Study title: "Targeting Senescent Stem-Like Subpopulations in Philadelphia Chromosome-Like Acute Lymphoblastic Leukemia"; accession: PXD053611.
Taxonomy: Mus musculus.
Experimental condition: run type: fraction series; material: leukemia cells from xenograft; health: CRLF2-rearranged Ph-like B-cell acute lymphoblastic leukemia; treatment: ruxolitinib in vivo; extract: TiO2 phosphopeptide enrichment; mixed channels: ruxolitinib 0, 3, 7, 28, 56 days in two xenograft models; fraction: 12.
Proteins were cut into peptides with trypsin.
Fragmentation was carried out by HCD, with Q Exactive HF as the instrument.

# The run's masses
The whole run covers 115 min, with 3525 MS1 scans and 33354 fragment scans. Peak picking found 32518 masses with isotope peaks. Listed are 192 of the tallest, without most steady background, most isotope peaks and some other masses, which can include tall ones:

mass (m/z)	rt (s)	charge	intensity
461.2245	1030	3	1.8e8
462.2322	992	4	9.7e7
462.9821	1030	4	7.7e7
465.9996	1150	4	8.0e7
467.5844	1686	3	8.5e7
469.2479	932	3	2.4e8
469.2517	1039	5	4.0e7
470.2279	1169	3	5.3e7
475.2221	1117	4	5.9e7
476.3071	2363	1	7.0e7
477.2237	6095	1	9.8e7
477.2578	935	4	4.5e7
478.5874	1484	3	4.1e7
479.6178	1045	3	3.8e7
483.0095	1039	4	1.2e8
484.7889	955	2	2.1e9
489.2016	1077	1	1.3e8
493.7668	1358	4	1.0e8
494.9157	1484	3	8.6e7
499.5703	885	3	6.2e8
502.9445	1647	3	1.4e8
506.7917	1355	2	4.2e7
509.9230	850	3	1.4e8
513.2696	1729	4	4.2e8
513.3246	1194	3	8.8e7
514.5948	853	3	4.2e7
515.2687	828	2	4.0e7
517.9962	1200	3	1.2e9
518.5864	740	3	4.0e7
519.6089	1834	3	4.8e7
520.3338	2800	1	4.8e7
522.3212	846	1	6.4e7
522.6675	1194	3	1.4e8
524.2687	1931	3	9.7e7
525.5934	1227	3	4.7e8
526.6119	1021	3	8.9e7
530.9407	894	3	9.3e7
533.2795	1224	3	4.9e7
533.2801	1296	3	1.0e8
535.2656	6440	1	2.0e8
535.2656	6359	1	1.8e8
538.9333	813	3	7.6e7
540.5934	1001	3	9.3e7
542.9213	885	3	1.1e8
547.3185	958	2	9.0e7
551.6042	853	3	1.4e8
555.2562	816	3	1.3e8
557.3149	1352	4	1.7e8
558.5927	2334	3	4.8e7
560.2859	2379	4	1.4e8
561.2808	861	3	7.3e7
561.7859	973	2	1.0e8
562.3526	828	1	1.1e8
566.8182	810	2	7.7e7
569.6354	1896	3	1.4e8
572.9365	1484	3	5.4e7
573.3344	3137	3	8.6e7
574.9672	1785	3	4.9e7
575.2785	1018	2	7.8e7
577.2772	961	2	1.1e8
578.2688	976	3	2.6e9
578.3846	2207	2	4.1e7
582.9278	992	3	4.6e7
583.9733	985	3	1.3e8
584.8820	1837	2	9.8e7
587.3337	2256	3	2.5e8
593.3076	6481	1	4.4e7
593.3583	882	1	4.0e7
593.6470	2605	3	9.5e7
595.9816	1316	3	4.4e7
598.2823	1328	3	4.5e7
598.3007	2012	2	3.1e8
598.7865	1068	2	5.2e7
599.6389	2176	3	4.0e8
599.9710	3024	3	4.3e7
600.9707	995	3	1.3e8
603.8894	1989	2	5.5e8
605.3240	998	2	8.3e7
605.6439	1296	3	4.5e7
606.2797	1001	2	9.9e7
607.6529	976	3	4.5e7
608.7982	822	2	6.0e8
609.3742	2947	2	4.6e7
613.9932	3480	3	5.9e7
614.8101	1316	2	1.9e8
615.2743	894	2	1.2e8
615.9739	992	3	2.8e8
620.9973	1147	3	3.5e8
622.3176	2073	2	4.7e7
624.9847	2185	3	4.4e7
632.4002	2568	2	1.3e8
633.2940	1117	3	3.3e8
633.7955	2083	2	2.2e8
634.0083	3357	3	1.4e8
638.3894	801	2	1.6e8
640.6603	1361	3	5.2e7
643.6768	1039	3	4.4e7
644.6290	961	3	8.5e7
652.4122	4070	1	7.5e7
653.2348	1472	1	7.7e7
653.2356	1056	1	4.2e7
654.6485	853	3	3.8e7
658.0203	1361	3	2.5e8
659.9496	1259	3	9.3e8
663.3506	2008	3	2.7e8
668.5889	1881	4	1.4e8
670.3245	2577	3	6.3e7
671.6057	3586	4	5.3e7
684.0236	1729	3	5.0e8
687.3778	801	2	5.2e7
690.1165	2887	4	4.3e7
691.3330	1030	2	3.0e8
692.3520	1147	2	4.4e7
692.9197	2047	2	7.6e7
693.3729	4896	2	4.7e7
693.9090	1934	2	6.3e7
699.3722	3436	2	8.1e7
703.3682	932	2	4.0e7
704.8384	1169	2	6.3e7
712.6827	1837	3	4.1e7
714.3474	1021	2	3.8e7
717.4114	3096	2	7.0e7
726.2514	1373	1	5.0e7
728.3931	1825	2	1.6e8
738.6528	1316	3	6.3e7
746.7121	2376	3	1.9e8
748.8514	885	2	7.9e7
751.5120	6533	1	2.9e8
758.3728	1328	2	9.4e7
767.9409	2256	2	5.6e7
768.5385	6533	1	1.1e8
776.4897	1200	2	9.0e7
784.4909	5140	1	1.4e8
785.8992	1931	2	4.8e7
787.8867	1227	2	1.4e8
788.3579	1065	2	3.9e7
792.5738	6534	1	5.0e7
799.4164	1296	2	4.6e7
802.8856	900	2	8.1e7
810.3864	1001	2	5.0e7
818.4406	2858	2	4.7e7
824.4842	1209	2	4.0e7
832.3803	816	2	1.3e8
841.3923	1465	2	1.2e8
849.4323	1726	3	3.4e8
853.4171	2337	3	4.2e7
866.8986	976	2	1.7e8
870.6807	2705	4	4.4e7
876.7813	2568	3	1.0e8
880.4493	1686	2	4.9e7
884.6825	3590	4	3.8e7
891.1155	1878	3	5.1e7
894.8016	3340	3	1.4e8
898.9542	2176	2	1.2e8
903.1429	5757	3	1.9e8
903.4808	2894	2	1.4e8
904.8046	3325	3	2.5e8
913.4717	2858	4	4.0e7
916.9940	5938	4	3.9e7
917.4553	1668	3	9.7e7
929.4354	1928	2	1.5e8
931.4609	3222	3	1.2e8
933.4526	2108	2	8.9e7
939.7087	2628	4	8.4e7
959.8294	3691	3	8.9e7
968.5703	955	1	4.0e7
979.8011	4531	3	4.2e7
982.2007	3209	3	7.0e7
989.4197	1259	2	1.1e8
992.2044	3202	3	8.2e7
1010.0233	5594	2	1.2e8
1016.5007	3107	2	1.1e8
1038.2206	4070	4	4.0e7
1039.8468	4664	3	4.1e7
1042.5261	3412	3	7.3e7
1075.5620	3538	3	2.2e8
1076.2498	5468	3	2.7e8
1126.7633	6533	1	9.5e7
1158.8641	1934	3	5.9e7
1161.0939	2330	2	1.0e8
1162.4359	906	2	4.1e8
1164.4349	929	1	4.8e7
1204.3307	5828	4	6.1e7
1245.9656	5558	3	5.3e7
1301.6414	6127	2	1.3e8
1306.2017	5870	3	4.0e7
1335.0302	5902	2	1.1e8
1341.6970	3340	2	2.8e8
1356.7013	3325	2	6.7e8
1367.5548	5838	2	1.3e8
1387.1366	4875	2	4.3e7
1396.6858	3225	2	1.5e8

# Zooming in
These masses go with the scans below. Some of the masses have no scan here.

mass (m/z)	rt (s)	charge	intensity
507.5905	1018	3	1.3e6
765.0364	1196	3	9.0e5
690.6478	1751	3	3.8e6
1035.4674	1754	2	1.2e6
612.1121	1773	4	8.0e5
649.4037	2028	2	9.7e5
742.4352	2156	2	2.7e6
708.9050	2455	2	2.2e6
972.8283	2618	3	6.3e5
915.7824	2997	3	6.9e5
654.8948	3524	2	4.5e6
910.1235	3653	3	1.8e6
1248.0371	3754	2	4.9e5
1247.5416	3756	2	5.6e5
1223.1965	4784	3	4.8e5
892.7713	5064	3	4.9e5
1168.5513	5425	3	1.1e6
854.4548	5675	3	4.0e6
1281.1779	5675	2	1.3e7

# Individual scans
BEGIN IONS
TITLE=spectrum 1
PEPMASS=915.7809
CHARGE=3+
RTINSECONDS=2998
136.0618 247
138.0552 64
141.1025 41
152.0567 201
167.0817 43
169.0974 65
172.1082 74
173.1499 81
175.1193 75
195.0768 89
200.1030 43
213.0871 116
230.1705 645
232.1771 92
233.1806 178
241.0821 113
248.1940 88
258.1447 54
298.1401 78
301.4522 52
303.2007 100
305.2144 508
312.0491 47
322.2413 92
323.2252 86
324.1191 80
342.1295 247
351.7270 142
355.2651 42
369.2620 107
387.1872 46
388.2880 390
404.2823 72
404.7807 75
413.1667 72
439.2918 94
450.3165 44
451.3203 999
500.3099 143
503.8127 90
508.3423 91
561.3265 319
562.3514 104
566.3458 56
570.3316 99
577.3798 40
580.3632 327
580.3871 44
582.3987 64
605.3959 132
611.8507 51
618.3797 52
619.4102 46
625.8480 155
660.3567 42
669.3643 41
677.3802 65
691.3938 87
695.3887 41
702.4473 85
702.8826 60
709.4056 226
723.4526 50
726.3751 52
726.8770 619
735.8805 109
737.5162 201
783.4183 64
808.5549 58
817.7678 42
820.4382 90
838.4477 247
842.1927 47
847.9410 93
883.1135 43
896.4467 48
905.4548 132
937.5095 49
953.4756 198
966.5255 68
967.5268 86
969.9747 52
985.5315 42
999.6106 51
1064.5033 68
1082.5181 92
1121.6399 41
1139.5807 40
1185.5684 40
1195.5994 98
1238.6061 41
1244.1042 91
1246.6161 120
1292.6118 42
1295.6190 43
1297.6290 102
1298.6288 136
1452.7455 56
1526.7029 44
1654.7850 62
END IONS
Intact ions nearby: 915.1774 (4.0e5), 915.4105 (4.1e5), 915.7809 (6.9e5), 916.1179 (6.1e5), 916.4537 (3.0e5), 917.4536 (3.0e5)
Peak identities:
451.3203 y1+ +K[TMTpro]
580.3632 y2+ +E
709.4056 y3+ +E
838.4477 y4+ +E
953.4756 y5+ +D
1082.5181 y6+ +E
1195.5994 y7+ +L
1526.7029 y10+ +ESD
737.5162 b1+ +[TMTpro]-K[TMTpro]
369.2620 b1++
808.5549 b2+ +A
404.7807 b2++
562.3514 y2-H2O+
691.3938 y3-H2O+
820.4382 y4-H2O+
1064.5033 y6-H2O+
1292.6118 y8-H2O+
439.2918 b3-H3PO4++
503.8127 b4-H3PO4++
1121.6399 b5-H3PO4+
561.3265 b5-H3PO4++
625.8480 b6-H3PO4++
669.3643 b7-H3PO4++
1452.7455 b8-H3PO4+
726.8770 b8-H3PO4++
783.4183 b9-H3PO4++
847.9410 b10-H3PO4++
905.4548 b11-H3PO4++
969.9747 b12-H3PO4++
883.1135 prec-H3PO4+++
305.2144 cleaved tag
Putative IDs:
- [TMTpro]-K[TMTpro]AS[Phospho]EDESDLEDEEEK[TMTpro] - 99%

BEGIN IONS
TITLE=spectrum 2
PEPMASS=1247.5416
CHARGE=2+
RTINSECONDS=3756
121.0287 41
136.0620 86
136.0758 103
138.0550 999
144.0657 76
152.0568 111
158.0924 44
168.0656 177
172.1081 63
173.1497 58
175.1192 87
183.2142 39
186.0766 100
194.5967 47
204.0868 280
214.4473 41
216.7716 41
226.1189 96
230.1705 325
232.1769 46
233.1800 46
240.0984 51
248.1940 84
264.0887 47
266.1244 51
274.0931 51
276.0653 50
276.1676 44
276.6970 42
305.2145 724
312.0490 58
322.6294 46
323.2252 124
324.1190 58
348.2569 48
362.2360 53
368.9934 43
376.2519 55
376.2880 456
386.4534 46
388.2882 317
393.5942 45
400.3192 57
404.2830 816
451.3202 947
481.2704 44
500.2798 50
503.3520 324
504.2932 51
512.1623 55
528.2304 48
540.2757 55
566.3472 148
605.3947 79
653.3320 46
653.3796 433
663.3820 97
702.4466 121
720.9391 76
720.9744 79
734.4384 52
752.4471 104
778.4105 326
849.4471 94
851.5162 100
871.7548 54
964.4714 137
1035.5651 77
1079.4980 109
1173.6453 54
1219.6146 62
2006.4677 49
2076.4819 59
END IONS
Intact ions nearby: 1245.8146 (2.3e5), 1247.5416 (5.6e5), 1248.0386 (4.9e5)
Peak identities:
451.3202 y1+ +K[TMTpro]
566.3472 y2+ +D
653.3796 y3+ +S
752.4471 y4+ +V
851.5162 y5+ +V
404.2830 b1+ +[TMTpro]-V
503.3520 b2+ +V
663.3820 b3+ +C[Carbamidomethyl]
778.4105 b4+ +D
849.4471 b5+ +A
964.4714 b6+ +D
1079.4980 b7+ +D
734.4384 y4-H2O+
1035.5651 y7-H3PO4+
376.2880 a1+
276.0653 int C[Carbamidomethyl]D
305.2145 cleaved tag
Putative IDs:
- [TMTpro]-VVC[Carbamidomethyl]DADDS[Phospho]DS[Phospho]DVVSDK[TMTpro] - 99%

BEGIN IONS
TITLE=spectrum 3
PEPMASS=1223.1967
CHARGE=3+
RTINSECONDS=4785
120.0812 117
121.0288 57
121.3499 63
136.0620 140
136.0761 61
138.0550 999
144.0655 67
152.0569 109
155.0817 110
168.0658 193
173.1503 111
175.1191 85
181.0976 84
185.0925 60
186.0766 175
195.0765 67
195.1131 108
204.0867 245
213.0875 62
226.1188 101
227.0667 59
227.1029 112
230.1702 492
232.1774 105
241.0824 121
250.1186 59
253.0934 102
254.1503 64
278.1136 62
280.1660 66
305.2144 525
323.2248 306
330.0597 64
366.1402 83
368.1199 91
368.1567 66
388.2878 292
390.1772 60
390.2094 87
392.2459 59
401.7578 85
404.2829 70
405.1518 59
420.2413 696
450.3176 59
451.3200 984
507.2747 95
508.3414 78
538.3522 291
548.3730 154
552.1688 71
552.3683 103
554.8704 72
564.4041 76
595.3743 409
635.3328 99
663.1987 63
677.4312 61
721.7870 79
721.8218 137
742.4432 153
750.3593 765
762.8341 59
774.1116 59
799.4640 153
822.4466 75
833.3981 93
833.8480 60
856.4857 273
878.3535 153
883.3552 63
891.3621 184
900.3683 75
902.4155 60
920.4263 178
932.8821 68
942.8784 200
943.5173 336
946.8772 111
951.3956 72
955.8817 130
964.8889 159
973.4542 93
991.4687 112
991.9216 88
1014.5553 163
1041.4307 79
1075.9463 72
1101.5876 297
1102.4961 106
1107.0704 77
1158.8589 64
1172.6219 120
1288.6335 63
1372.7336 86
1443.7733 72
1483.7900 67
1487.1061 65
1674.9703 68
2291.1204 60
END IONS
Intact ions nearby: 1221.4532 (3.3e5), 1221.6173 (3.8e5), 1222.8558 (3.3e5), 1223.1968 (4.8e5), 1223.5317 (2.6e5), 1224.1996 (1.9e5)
Peak identities:
451.3200 y1+ +K[TMTpro]
538.3522 y2+ +S
595.3743 y3+ +G
742.4432 y4+ +F
799.4640 y5+ +G
856.4857 y6+ +G
943.5173 y7+ +S
1014.5553 y8+ +A
1101.5876 y9+ +S
1172.6219 y10+ +A
1372.7336 y12+ +SL
1443.7733 y13+ +A
420.2413 b1+ +[TMTpro]-D
507.2747 b2+ +S
635.3328 b3+ +Q
750.3593 b4+ +D
833.3981 b5-H2O+
920.4263 b6-H3PO4+
991.4687 b7-H3PO4+
392.2459 a1+
368.1199 int DHD
120.0812 imm(F)
305.2144 cleaved tag
Putative IDs:
- [TMTpro]-DSQDTS[Phospho]AEQS[Phospho]DHDDEVASLASASGGFGSK[TMTpro] picked at isotope +1 - 65%
- [TMTpro]-DSQDT[Phospho]SAEQS[Phospho]DHDDEVASLASASGGFGSK[TMTpro] picked at isotope +1 - 30%

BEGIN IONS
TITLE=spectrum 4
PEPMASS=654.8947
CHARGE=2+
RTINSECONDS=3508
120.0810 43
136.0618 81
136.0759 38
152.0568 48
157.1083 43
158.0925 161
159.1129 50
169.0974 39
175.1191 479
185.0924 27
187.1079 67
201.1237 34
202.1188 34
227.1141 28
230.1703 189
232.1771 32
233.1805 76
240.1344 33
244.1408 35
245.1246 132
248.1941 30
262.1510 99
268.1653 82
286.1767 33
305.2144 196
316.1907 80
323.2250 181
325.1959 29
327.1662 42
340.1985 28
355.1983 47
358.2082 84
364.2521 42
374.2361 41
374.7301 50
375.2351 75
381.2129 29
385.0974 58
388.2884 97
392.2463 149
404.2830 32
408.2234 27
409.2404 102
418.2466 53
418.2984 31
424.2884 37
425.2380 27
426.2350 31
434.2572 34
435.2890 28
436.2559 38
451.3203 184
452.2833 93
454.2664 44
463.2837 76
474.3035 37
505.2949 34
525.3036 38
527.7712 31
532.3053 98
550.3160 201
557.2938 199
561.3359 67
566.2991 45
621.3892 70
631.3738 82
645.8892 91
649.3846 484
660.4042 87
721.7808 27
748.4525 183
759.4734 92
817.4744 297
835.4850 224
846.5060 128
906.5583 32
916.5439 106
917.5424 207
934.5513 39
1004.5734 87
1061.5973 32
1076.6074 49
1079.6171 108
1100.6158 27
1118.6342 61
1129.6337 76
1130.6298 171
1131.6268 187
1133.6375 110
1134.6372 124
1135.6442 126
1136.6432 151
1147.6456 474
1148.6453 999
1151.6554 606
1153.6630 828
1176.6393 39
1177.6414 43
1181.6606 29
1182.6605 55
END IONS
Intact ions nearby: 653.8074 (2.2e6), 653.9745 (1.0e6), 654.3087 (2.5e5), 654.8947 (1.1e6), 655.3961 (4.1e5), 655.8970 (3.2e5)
Peak identities:
175.1191 y1+ +R
262.1510 y2+ +S
375.2351 y3+ +I
474.3035 y4+ +V
561.3359 y5+ +S
660.4042 y6+ +V
759.4734 y7+ +V
846.5060 y8+ +S
917.5424 y9+ +A
392.2463 b1+ +[TMTpro]-S
463.2837 b2+ +A
550.3160 b3+ +S
649.3846 b4+ +V
748.4525 b5+ +V
835.4850 b6+ +S
934.5513 b7+ +V
157.1083 y1-H2O+
158.0925 y1-NH3+
244.1408 y2-H2O+
245.1246 y2-NH3+
358.2082 y3-NH3+
532.3053 b3-H2O+
631.3738 b4-H2O+
817.4744 b6-H2O+
916.5439 b7-H2O+
364.2521 a1+
435.2890 a2+
621.3892 a4+
906.5583 a7+
645.8892 prec-H2O++
268.1653 int SVV-H2O
286.1767 int SVV
305.2144 cleaved tag
Putative IDs:
- [TMTpro]-SASVVSVISR - 99%

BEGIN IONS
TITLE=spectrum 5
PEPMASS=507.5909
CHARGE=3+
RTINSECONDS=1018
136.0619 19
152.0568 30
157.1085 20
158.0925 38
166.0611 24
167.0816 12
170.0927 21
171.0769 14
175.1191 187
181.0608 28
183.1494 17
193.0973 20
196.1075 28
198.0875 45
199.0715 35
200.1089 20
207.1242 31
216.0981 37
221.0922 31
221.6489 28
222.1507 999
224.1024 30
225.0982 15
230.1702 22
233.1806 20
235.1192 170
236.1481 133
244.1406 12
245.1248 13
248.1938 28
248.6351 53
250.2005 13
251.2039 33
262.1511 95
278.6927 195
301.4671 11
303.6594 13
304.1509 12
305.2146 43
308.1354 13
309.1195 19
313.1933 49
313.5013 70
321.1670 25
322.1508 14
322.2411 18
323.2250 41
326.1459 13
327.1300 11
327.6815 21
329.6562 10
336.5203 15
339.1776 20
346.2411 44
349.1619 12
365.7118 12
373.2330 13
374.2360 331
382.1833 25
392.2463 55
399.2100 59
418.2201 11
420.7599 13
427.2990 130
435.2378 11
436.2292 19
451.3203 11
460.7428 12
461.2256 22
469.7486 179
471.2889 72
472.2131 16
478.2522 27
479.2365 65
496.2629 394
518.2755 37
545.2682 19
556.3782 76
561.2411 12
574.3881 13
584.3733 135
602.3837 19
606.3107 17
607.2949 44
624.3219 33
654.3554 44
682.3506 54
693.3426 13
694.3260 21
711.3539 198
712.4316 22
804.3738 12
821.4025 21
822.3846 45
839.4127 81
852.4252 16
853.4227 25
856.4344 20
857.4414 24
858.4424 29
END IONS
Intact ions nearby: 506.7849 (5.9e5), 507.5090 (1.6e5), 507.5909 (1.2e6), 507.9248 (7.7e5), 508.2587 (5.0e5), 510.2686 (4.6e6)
Peak identities:
175.1191 y1+ +R
262.1511 y2+ +S
399.2100 y3+ +H
200.1089 y3++
496.2629 y4+ +P
248.6351 y4++
624.3219 y5+ +Q
711.3539 y6+ +S
839.4127 y7+ +Q
472.2131 b1+ +[TMTpro]-S[Phospho]
682.3506 b3+ +PL
157.1085 y1-H2O+
158.0925 y1-NH3+
244.1406 y2-H2O+
245.1248 y2-NH3+
382.1833 y3-NH3+
478.2522 y4-H2O+
479.2365 y4-NH3+
606.3107 y5-H2O+
607.2949 y5-NH3+
303.6594 y5-H2O++
304.1509 y5-NH3++
693.3426 y6-H2O+
694.3260 y6-NH3+
821.4025 y7-H2O+
822.3846 y7-NH3+
471.2889 b2-H3PO4+
584.3733 b3-H3PO4+
712.4316 b4-H3PO4+
654.3554 a3+
322.1508 int PHS
305.2146 cleaved tag
Putative IDs:
- [TMTpro]-S[Phospho]PLQSQPHSR - 99%

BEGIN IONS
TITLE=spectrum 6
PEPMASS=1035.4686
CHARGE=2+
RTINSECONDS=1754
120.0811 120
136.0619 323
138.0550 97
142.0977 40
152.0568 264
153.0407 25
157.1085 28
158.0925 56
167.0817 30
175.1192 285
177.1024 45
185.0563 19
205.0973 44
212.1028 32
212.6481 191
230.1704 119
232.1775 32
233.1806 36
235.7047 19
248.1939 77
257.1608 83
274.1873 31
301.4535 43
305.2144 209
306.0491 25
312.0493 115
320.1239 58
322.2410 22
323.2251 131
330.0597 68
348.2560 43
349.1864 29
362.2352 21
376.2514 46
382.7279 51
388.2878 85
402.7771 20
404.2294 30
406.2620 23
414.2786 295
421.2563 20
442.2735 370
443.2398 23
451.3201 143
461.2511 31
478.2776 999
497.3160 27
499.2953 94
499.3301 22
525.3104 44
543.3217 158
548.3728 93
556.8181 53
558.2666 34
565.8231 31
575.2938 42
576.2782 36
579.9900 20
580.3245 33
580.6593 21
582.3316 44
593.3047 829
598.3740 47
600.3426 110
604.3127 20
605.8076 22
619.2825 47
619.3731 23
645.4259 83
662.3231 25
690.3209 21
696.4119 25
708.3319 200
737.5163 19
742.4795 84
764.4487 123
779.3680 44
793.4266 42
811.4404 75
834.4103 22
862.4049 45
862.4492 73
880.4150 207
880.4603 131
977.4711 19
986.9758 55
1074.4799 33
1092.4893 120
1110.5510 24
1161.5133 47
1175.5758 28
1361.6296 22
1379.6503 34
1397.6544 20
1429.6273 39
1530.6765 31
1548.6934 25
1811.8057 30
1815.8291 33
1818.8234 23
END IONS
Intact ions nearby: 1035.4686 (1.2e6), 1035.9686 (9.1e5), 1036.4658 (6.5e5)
Peak identities:
175.1192 y1+ +R
274.1873 y2+ +V
421.2563 y3+ +F
478.2776 y4+ +G
593.3047 y5+ +D
708.3319 y6+ +N[Deamidated]
779.3680 y7+ +A
442.2735 b1+ +[TMTpro]-H
543.3217 b2+ +T
600.3426 b3+ +G
811.4404 b5+ +PN
1110.5510 b8+ +SPD
157.1085 y1-H2O+
158.0925 y1-NH3+
257.1608 y2-NH3+
404.2294 y3-NH3+
461.2511 y4-NH3+
575.2938 y5-H2O+
576.2782 y5-NH3+
690.3209 y6-H2O+
862.4049 y8-H3PO4+
1074.4799 y10-H3PO4+
1161.5133 y11-H3PO4+
1429.6273 y14-H3PO4+
1530.6765 y15-H3PO4+
525.3104 b2-H2O+
582.3316 b3-H2O+
793.4266 b5-H2O+
880.4603 b6-H2O+
1379.6503 b11-H3PO4+
414.2786 a1+
177.1024 int GF-CO
205.0973 int GF
212.1028 int PN
320.1239 int DGF
120.0811 imm(F)
305.2144 cleaved tag
Putative IDs:
- [TMTpro]-HTGPNSPDT[Phospho]AN[Deamidated]DGFVR - 90%

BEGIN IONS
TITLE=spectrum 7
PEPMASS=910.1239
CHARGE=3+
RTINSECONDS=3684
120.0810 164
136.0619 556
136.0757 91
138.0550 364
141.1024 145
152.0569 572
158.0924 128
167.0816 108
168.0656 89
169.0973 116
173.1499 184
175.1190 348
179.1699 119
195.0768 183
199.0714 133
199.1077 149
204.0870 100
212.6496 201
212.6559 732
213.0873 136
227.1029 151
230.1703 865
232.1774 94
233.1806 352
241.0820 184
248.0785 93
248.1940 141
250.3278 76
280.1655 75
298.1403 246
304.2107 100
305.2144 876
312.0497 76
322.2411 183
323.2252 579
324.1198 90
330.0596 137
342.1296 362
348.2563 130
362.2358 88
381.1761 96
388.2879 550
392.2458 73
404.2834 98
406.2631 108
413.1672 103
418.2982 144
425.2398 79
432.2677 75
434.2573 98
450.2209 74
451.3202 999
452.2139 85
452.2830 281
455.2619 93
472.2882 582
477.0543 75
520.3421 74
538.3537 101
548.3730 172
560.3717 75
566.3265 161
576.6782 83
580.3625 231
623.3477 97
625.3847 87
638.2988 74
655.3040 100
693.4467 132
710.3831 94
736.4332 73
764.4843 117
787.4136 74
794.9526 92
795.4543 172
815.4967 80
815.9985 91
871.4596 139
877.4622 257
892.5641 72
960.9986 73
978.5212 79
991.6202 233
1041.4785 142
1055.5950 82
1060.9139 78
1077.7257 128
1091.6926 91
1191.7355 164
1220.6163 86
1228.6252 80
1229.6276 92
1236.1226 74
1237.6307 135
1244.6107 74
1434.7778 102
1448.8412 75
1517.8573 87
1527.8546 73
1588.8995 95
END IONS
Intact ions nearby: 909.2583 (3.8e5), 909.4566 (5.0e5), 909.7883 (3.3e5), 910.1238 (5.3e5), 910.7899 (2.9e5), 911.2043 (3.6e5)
Peak identities:
175.1190 y1+ +R
472.2882 y4+ +PSL
991.6202 y6+ +SK[TMTpro]
1191.7355 y8+ +TV
1448.8412 y10+ +QE
452.2830 b1+ +[TMTpro]-F
566.3265 b2+ +N
623.3477 b3+ +G
710.3831 b4+ +S
1041.4785 b7+ +SED
158.0924 y1-NH3+
455.2619 y4-NH3+
1517.8573 y11-H3PO4+
1588.8995 y12-H3PO4+
794.9526 y12-H3PO4++
120.0810 imm(F)
305.2144 cleaved tag
795.4543 y12-H3PO4++ 13C
Putative IDs:
- [TMTpro]-FNGSSEDAS[Phospho]QETVSK[TMTpro]PSLR picked at isotope +1 - 98%

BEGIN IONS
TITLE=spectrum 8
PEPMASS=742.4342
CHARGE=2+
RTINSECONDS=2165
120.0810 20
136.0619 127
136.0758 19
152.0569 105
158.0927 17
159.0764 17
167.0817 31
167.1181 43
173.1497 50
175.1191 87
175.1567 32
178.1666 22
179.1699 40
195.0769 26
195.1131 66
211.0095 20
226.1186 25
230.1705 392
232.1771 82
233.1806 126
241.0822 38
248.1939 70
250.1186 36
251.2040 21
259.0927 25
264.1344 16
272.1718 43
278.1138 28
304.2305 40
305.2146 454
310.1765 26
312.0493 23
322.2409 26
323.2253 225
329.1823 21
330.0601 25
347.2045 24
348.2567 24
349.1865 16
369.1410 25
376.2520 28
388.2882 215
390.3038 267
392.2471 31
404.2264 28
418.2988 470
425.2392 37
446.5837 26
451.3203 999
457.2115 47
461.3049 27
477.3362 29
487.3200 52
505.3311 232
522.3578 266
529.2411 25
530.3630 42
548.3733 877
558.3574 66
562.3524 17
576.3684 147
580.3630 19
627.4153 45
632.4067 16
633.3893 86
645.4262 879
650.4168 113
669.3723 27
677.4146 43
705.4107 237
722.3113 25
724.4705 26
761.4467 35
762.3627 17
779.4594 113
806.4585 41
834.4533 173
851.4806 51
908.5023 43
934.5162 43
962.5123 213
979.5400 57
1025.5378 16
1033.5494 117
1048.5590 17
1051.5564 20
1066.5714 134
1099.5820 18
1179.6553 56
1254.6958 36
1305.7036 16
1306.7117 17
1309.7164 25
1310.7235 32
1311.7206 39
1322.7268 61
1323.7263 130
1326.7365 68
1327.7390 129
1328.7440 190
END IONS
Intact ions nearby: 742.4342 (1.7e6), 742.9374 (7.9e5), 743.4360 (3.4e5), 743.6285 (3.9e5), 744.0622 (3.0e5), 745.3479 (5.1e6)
Peak identities:
451.3203 y1+ +K[TMTpro]
522.3578 y2+ +A
650.4168 y3+ +Q
779.4594 y4+ +E
908.5023 y5+ +E
979.5400 y6+ +A
1066.5714 y7+ +S
418.2988 b1+ +[TMTpro]-L
505.3311 b2+ +S
576.3684 b3+ +A
705.4107 b4+ +E
834.4533 b5+ +E
962.5123 b6+ +Q
1033.5494 b7+ +A
632.4067 y3-H2O+
633.3893 y3-NH3+
761.4467 y4-H2O+
1048.5590 y7-H2O+
487.3200 b2-H2O+
558.3574 b3-H2O+
390.3038 a1+
477.3362 a2+
548.3733 a3+
677.4146 a4+
806.4585 a5+
934.5162 a6+
159.0764 int SA
241.0822 int EE-H2O
259.0927 int EE
305.2146 cleaved tag
Putative IDs:
- [TMTpro]-LSAEEQAK[TMTpro] - 99%

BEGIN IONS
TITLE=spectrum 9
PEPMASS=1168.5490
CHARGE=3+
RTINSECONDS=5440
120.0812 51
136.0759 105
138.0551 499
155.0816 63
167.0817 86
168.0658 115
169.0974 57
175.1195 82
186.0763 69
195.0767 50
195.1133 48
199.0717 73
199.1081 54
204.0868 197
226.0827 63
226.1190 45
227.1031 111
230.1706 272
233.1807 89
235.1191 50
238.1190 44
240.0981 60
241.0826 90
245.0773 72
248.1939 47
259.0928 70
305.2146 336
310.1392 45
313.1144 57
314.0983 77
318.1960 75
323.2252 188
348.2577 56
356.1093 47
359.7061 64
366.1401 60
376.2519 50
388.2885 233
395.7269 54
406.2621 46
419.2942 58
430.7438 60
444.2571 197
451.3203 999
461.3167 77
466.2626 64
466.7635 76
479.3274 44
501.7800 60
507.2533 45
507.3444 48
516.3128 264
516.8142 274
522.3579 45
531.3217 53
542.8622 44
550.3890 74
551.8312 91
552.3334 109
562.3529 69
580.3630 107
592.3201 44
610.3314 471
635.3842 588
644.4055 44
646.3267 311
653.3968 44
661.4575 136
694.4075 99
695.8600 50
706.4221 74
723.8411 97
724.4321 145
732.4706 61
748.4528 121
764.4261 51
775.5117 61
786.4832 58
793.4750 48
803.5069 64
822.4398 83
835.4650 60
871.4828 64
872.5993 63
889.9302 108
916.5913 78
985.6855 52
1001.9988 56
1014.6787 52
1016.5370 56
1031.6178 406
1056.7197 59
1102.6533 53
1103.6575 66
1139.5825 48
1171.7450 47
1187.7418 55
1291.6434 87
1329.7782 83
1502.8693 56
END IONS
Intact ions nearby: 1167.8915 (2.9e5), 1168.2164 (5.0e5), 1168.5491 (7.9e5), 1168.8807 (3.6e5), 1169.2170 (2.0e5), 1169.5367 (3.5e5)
Peak identities:
451.3203 y1+ +K[TMTpro]
580.3630 y2+ +E
694.4075 y3+ +N
793.4750 y4+ +V
461.3167 b1+ +[TMTpro]-R
323.2252 b3++ +LA
507.3444 b7++
542.8622 b8++ +A
1171.7450 b9+ +S
562.3529 y2-H2O+
305.2146 cleaved tag
Putative IDs:
- [TMTpro]-RLAALALASSENSS[Phospho]T[Phospho]PEEC[Carbamidomethyl]EEVNEK[TMTpro] picked at isotope +1 - 30%
- [TMTpro]-RLAALALASSENS[Phospho]ST[Phospho]PEEC[Carbamidomethyl]EEVNEK[TMTpro] picked at isotope +1 - 20%
- [TMTpro]-RLAALALASSENS[Phospho]S[Phospho]TPEEC[Carbamidomethyl]EEVNEK[TMTpro] picked at isotope +1 - 10%
- [TMTpro]-RLAALALASS[Phospho]ENSST[Phospho]PEEC[Carbamidomethyl]EEVNEK[TMTpro] picked at isotope +1 - 10%

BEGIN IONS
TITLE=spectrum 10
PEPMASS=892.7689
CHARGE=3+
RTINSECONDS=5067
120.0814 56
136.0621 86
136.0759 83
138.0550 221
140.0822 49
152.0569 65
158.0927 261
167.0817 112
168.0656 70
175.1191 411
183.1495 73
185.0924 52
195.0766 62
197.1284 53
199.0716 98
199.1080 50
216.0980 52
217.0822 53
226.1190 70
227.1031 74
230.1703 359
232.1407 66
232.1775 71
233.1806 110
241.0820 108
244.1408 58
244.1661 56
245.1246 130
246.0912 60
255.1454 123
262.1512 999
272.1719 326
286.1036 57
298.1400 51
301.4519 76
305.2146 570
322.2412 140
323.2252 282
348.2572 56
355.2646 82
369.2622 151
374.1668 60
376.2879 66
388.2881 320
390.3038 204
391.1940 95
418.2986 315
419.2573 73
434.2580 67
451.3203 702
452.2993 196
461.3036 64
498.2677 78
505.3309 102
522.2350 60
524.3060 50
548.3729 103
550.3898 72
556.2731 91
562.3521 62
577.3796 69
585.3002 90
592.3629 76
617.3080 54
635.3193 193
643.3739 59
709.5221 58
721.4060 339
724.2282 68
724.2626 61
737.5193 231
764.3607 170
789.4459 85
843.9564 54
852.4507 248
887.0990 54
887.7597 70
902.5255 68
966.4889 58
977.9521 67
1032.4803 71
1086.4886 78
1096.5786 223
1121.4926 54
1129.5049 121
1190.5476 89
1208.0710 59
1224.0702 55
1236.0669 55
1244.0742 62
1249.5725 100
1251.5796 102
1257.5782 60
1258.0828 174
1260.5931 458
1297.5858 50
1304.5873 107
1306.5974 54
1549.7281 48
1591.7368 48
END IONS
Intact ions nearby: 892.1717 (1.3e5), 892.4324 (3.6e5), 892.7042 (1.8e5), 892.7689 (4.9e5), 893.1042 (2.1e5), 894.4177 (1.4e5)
Peak identities:
175.1191 y1+ +R
262.1512 y2+ +S
391.1940 y3+ +E
522.2350 y4+ +M
635.3193 y5+ +L
764.3607 y6+ +E
977.9521 y17++
1129.5049 y20++ +SSE
418.2986 b1+ +[TMTpro]-L
505.3309 b2+ +S
592.3629 b3+ +S
721.4060 b4+ +E
852.4507 b5+ +M
966.4889 b6+ +N
158.0927 y1-NH3+
244.1408 y2-H2O+
245.1246 y2-NH3+
374.1668 y3-NH3+
617.3080 y5-H2O+
1032.4803 y8-NH3+
1190.5476 y10-NH3+
1304.5873 y11-NH3+
1591.7368 y14-NH3+
390.3038 a1+
305.2146 cleaved tag
Putative IDs:
- [TMTpro]-LSSEMNTSTVNSAREELMESR picked at isotope +1 - 90%

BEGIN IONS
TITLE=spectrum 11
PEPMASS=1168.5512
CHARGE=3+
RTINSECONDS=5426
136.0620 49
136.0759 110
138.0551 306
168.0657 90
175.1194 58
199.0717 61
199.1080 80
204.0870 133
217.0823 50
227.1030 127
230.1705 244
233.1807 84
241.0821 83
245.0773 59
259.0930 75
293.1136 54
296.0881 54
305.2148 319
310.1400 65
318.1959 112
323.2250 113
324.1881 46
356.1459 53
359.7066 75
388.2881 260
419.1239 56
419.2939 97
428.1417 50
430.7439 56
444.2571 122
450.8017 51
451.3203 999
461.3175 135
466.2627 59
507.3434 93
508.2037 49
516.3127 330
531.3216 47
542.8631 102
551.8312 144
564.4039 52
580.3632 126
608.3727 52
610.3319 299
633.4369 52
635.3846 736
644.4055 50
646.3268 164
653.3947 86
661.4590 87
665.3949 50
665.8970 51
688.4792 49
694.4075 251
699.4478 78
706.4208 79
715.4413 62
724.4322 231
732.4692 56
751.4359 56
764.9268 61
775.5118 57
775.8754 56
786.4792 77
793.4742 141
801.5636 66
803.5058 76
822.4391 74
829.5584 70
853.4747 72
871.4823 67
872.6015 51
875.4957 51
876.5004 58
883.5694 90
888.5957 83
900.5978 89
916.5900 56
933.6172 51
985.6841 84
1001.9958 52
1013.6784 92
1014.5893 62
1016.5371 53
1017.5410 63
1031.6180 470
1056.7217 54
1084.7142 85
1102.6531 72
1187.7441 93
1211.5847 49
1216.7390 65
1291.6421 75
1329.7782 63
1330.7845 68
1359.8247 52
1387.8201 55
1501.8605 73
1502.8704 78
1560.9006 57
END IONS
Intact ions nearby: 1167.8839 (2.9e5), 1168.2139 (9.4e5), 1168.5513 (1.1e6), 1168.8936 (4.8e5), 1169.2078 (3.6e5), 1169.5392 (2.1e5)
Peak identities:
451.3203 y1+ +K[TMTpro]
580.3632 y2+ +E
694.4075 y3+ +N
793.4742 y4+ +V
1211.5847 y7+ +C[Carbamidomethyl]EE
461.3175 b1+ +[TMTpro]-R
323.2250 b3++ +LA
829.5584 b5+ +AL
900.5978 b6+ +A
450.8017 b6++
1013.6784 b7+ +L
507.3434 b7++
1084.7142 b8+ +A
542.8631 b8++
1387.8201 b11+ +SSE
1501.8605 b12+ +N
751.4359 b12++
699.4478 b4-NH3+
883.5694 b6-NH3+
801.5636 a5+
872.6015 a6+
985.6841 a7+
1056.7217 a8+
1359.8247 a11+
356.1459 int PEE
419.1239 int EEC[Carbamidomethyl]
305.2148 cleaved tag
1502.8704 b12+ 13C
Putative IDs:
- [TMTpro]-RLAALALASSENSS[Phospho]T[Phospho]PEEC[Carbamidomethyl]EEVNEK[TMTpro] picked at isotope +1 - 50%
- [TMTpro]-RLAALALASSENS[Phospho]ST[Phospho]PEEC[Carbamidomethyl]EEVNEK[TMTpro] picked at isotope +1 - 30%
- [TMTpro]-RLAALALASSENS[Phospho]S[Phospho]TPEEC[Carbamidomethyl]EEVNEK[TMTpro] picked at isotope +1 - 15%

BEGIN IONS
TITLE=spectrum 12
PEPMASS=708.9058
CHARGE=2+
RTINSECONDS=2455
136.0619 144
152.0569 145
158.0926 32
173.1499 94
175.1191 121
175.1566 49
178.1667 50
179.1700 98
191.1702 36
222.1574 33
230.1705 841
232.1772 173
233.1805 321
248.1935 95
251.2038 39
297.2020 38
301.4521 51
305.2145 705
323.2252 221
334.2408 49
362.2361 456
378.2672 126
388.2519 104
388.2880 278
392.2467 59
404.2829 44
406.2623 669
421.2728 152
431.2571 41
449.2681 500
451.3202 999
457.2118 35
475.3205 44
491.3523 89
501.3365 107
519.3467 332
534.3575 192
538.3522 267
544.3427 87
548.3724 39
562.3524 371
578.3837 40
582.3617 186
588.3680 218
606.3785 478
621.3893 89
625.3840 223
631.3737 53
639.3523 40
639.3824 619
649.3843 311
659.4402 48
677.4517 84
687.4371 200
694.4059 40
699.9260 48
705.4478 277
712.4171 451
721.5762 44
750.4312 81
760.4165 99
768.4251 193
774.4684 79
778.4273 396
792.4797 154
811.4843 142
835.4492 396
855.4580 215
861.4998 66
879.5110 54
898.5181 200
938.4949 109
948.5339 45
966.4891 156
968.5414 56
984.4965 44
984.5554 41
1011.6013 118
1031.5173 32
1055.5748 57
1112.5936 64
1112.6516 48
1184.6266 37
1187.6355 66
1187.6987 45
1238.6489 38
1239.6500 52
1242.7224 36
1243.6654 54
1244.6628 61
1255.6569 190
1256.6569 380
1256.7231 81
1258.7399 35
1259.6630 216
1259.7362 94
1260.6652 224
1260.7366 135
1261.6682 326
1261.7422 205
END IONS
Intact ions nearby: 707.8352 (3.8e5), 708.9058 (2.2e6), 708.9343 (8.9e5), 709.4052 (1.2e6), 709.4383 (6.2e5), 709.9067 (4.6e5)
Peak identities:
451.3202 y1+ +K[TMTpro]
582.3617 y2+ +M
639.3824 y3+ +G
768.4251 y4+ +E
855.4580 y5+ +S
968.5414 y6+ +L
1055.5748 y7+ +S
362.2361 b1+ +[TMTpro]-G
449.2681 b2+ +S
562.3524 b3+ +L
649.3843 b4+ +S
778.4273 b5+ +E
835.4492 b6+ +G
966.4891 b7+ +M
431.2571 b2-H2O+
544.3427 b3-H2O+
631.3737 b4-H2O+
760.4165 b5-H2O+
334.2408 a1+
421.2728 a2+
534.3575 a3+
621.3893 a4+
750.4312 a5+
938.4949 a7+
305.2145 cleaved tag
Putative IDs:
- [TMTpro]-GSLSEGMK[TMTpro] - 99%

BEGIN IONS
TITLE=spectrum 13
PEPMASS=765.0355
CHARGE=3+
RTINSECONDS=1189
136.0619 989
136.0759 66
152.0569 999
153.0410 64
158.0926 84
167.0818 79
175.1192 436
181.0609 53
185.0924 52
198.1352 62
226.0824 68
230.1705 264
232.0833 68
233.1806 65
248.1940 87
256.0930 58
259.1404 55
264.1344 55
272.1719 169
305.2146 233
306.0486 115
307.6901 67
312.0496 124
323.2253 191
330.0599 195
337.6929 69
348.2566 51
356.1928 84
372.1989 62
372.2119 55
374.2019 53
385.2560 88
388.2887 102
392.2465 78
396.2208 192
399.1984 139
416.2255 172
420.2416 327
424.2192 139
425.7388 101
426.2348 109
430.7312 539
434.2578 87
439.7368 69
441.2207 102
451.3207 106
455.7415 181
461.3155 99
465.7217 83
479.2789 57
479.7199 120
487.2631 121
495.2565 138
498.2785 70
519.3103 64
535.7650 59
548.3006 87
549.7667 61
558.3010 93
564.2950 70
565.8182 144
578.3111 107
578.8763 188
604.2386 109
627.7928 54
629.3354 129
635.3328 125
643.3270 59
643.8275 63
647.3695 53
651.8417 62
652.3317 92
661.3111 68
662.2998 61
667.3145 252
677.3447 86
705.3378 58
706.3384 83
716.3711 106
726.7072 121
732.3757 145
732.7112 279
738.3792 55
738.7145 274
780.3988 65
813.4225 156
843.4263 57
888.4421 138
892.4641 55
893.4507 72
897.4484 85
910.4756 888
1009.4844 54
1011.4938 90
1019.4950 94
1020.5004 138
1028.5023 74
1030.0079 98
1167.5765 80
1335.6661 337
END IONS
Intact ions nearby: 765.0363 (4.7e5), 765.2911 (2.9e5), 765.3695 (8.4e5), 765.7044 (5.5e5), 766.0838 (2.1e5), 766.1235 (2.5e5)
Peak identities:
175.1192 y1+ +R
416.2255 y4+ +PSG
487.2631 y5+ +A
558.3010 y6+ +A
629.3354 y7+ +A
716.3711 y8+ +S
813.4225 y9+ +P
910.4756 y10+ +P
455.7415 y10++
1167.5765 y13+ +GAE
1335.6661 y15+ +PA
420.2416 b1+ +[TMTpro]-D
564.2950 b3+ +SG
635.3328 b4+ +A
396.2208 b5++ +R
479.7199 b6++ +S[Phospho]
627.7928 b10++
158.0926 y1-NH3+
399.1984 y4-NH3+
892.4641 y10-H2O+
893.4507 y10-NH3+
888.4421 y20-H3PO4++
430.7312 b6-H3PO4++
643.3270 b11-H3PO4++
392.2465 a1+
479.2789 a2+
732.3757 prec-H3PO4+++
372.1989 int SGAR
424.2192 int PPSAA
495.2565 int PPSAAA
305.2146 cleaved tag
643.8275 b11-H3PO4++ 13C
732.7112 prec-H3PO4+++ 13C
Putative IDs:
- [TMTpro]-DSGARS[Phospho]PAGAEPPSAAAPSGR - 99%

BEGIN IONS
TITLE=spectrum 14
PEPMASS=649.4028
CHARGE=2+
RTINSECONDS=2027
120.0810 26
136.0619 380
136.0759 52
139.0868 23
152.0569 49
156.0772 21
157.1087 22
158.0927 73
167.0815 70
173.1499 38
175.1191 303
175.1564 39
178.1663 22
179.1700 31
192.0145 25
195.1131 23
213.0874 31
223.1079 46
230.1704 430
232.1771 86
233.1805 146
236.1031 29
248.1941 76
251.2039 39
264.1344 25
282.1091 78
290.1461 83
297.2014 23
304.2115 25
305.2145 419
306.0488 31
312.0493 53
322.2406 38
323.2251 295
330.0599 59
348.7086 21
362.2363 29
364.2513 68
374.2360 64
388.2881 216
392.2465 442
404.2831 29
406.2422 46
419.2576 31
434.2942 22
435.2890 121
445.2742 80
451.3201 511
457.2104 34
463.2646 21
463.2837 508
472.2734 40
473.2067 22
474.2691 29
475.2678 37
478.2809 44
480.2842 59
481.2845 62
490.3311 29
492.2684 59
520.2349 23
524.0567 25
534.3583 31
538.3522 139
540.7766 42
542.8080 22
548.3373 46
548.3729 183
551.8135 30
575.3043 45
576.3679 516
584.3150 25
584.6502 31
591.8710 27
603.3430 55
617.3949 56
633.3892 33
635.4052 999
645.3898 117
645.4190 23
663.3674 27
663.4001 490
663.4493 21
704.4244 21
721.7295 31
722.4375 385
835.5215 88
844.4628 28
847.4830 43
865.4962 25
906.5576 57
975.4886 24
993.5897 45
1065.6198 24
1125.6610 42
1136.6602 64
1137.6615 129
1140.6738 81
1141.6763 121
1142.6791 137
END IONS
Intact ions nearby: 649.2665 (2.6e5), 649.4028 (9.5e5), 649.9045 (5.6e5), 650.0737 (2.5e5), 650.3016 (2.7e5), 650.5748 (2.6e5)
Peak identities:
451.3201 y1+ +K[TMTpro]
538.3522 y2+ +S
635.4052 y3+ +P
722.4375 y4+ +S
835.5215 y5+ +L
906.5576 y6+ +A
392.2465 b1+ +[TMTpro]-S
463.2837 b2+ +A
576.3679 b3+ +L
663.4001 b4+ +S
847.4830 b6+ +PS
434.2942 y1-NH3+
617.3949 y3-H2O+
704.4244 y4-H2O+
445.2742 b2-H2O+
645.3898 b4-H2O+
364.2513 a1+
435.2890 a2+
548.3729 a3+
305.2145 cleaved tag
Putative IDs:
- [TMTpro]-SALSPSK[TMTpro] - 99%

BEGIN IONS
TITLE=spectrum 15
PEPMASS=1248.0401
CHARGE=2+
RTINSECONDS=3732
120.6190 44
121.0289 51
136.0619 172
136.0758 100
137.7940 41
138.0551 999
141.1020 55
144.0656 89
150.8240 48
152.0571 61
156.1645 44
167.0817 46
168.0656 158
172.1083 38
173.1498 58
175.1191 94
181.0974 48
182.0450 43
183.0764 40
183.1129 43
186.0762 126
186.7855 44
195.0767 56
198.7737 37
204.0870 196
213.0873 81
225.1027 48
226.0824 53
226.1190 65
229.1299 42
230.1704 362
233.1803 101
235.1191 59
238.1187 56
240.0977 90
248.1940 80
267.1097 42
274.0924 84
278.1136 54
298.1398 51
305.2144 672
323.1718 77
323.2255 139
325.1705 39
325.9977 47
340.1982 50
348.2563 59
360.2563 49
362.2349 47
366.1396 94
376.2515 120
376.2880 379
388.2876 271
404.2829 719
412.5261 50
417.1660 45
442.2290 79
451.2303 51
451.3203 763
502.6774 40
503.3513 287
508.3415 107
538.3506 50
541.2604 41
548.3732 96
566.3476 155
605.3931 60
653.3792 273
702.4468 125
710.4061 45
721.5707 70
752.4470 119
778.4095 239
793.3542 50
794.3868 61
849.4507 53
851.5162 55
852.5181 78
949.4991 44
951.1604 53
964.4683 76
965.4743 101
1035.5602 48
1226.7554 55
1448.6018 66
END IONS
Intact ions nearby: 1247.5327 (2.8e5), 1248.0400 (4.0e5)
Peak identities:
451.3203 y1+ +K[TMTpro]
566.3476 y2+ +D
653.3792 y3+ +S
752.4470 y4+ +V
851.5162 y5+ +V
404.2829 b1+ +[TMTpro]-V
503.3513 b2+ +V
778.4095 b4+ +C[Carbamidomethyl]D
849.4507 b5+ +A
964.4683 b6+ +D
1035.5602 y7-H3PO4+
376.2880 a1+
305.2144 cleaved tag
852.5181 y5+ 13C
965.4743 b6+ 13C
Putative IDs:
- [TMTpro]-VVC[Carbamidomethyl]DADDS[Phospho]DS[Phospho]DVVSDK[TMTpro] picked at isotope +1 - 99%

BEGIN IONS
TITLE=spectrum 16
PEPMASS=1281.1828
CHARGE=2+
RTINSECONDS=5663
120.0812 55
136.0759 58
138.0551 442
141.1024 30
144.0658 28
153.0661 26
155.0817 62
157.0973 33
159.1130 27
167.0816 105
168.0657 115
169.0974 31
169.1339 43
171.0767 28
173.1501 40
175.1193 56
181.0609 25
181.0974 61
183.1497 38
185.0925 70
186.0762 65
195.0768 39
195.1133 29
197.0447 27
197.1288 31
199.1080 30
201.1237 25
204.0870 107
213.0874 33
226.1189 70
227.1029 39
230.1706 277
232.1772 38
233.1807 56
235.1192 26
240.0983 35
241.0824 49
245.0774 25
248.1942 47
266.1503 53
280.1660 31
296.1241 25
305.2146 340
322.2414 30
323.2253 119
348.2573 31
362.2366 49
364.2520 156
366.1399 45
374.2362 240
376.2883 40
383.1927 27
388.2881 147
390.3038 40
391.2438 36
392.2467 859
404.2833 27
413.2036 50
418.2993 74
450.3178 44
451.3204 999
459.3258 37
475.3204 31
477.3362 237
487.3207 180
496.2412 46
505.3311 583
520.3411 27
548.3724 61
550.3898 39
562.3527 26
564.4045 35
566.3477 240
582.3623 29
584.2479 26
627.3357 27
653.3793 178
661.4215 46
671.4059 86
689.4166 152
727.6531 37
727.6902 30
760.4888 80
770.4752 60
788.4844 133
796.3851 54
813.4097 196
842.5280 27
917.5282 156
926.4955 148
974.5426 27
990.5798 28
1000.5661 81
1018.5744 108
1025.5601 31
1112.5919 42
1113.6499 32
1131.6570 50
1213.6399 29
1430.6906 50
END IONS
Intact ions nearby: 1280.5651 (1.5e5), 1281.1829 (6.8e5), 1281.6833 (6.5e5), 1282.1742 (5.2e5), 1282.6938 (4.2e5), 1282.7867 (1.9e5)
Peak identities:
451.3204 y1+ +K[TMTpro]
566.3477 y2+ +D
653.3793 y3+ +S
813.4097 y4+ +C[Carbamidomethyl]
926.4955 y5+ +I
1025.5601 y6+ +V
1112.5919 y7+ +S
1213.6399 y8+ +T
1430.6906 y10+ +GC[Carbamidomethyl]
392.2467 b1+ +[TMTpro]-S
505.3311 b2+ +L
689.4166 b4+ +PS
788.4844 b5+ +V
917.5282 b6+ +E
1018.5744 b7+ +T
1131.6570 b8+ +L
796.3851 y4-NH3+
487.3207 b2-H2O+
671.4059 b4-H2O+
770.4752 b5-H2O+
1000.5661 b7-H2O+
1113.6499 b8-H2O+
364.2520 a1+
477.3362 a2+
661.4215 a4+
760.4888 a5+
990.5798 a7+
157.0973 int PS-CO
167.0816 int PS-H2O
185.0925 int PS
413.2036 int PSVE
627.3357 int PSVETL
305.2146 cleaved tag
Putative IDs:
- [TMTpro]-SLPSVETLGC[Carbamidomethyl]TSVIC[Carbamidomethyl]SDK[TMTpro] - 99%

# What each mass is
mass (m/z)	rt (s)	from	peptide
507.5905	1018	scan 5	[TMTpro]-S[Phospho]PLQSQPHSR
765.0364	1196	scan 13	[TMTpro]-DSGARS[Phospho]PAGAEPPSAAAPSGR
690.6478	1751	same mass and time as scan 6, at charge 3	[TMTpro]-HTGPNSPDT[Phospho]AN[Deamidated]DGFVR
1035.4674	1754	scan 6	[TMTpro]-HTGPNSPDT[Phospho]AN[Deamidated]DGFVR
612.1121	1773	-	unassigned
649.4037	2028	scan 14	[TMTpro]-SALSPSK[TMTpro]
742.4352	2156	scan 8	[TMTpro]-LSAEEQAK[TMTpro]
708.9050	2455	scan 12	[TMTpro]-GSLSEGMK[TMTpro]
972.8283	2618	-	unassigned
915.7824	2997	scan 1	[TMTpro]-K[TMTpro]AS[Phospho]EDESDLEDEEEK[TMTpro]
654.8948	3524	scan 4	[TMTpro]-SASVVSVISR
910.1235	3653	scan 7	[TMTpro]-FNGSSEDAS[Phospho]QETVSK[TMTpro]PSLR picked at isotope +1
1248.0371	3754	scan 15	[TMTpro]-VVC[Carbamidomethyl]DADDS[Phospho]DS[Phospho]DVVSDK[TMTpro] picked at isotope +1
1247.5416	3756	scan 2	[TMTpro]-VVC[Carbamidomethyl]DADDS[Phospho]DS[Phospho]DVVSDK[TMTpro]
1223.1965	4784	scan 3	[TMTpro]-DSQDTS[Phospho]AEQS[Phospho]DHDDEVASLASASGGFGSK[TMTpro] picked at isotope +1 (site uncertain)
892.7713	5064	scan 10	[TMTpro]-LSSEMNTSTVNSAREELMESR picked at isotope +1
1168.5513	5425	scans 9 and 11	[TMTpro]-RLAALALASSENSS[Phospho]T[Phospho]PEEC[Carbamidomethyl]EEVNEK[TMTpro] picked at isotope +1 (site uncertain)
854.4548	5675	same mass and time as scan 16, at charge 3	[TMTpro]-SLPSVETLGC[Carbamidomethyl]TSVIC[Carbamidomethyl]SDK[TMTpro]
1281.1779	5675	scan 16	[TMTpro]-SLPSVETLGC[Carbamidomethyl]TSVIC[Carbamidomethyl]SDK[TMTpro]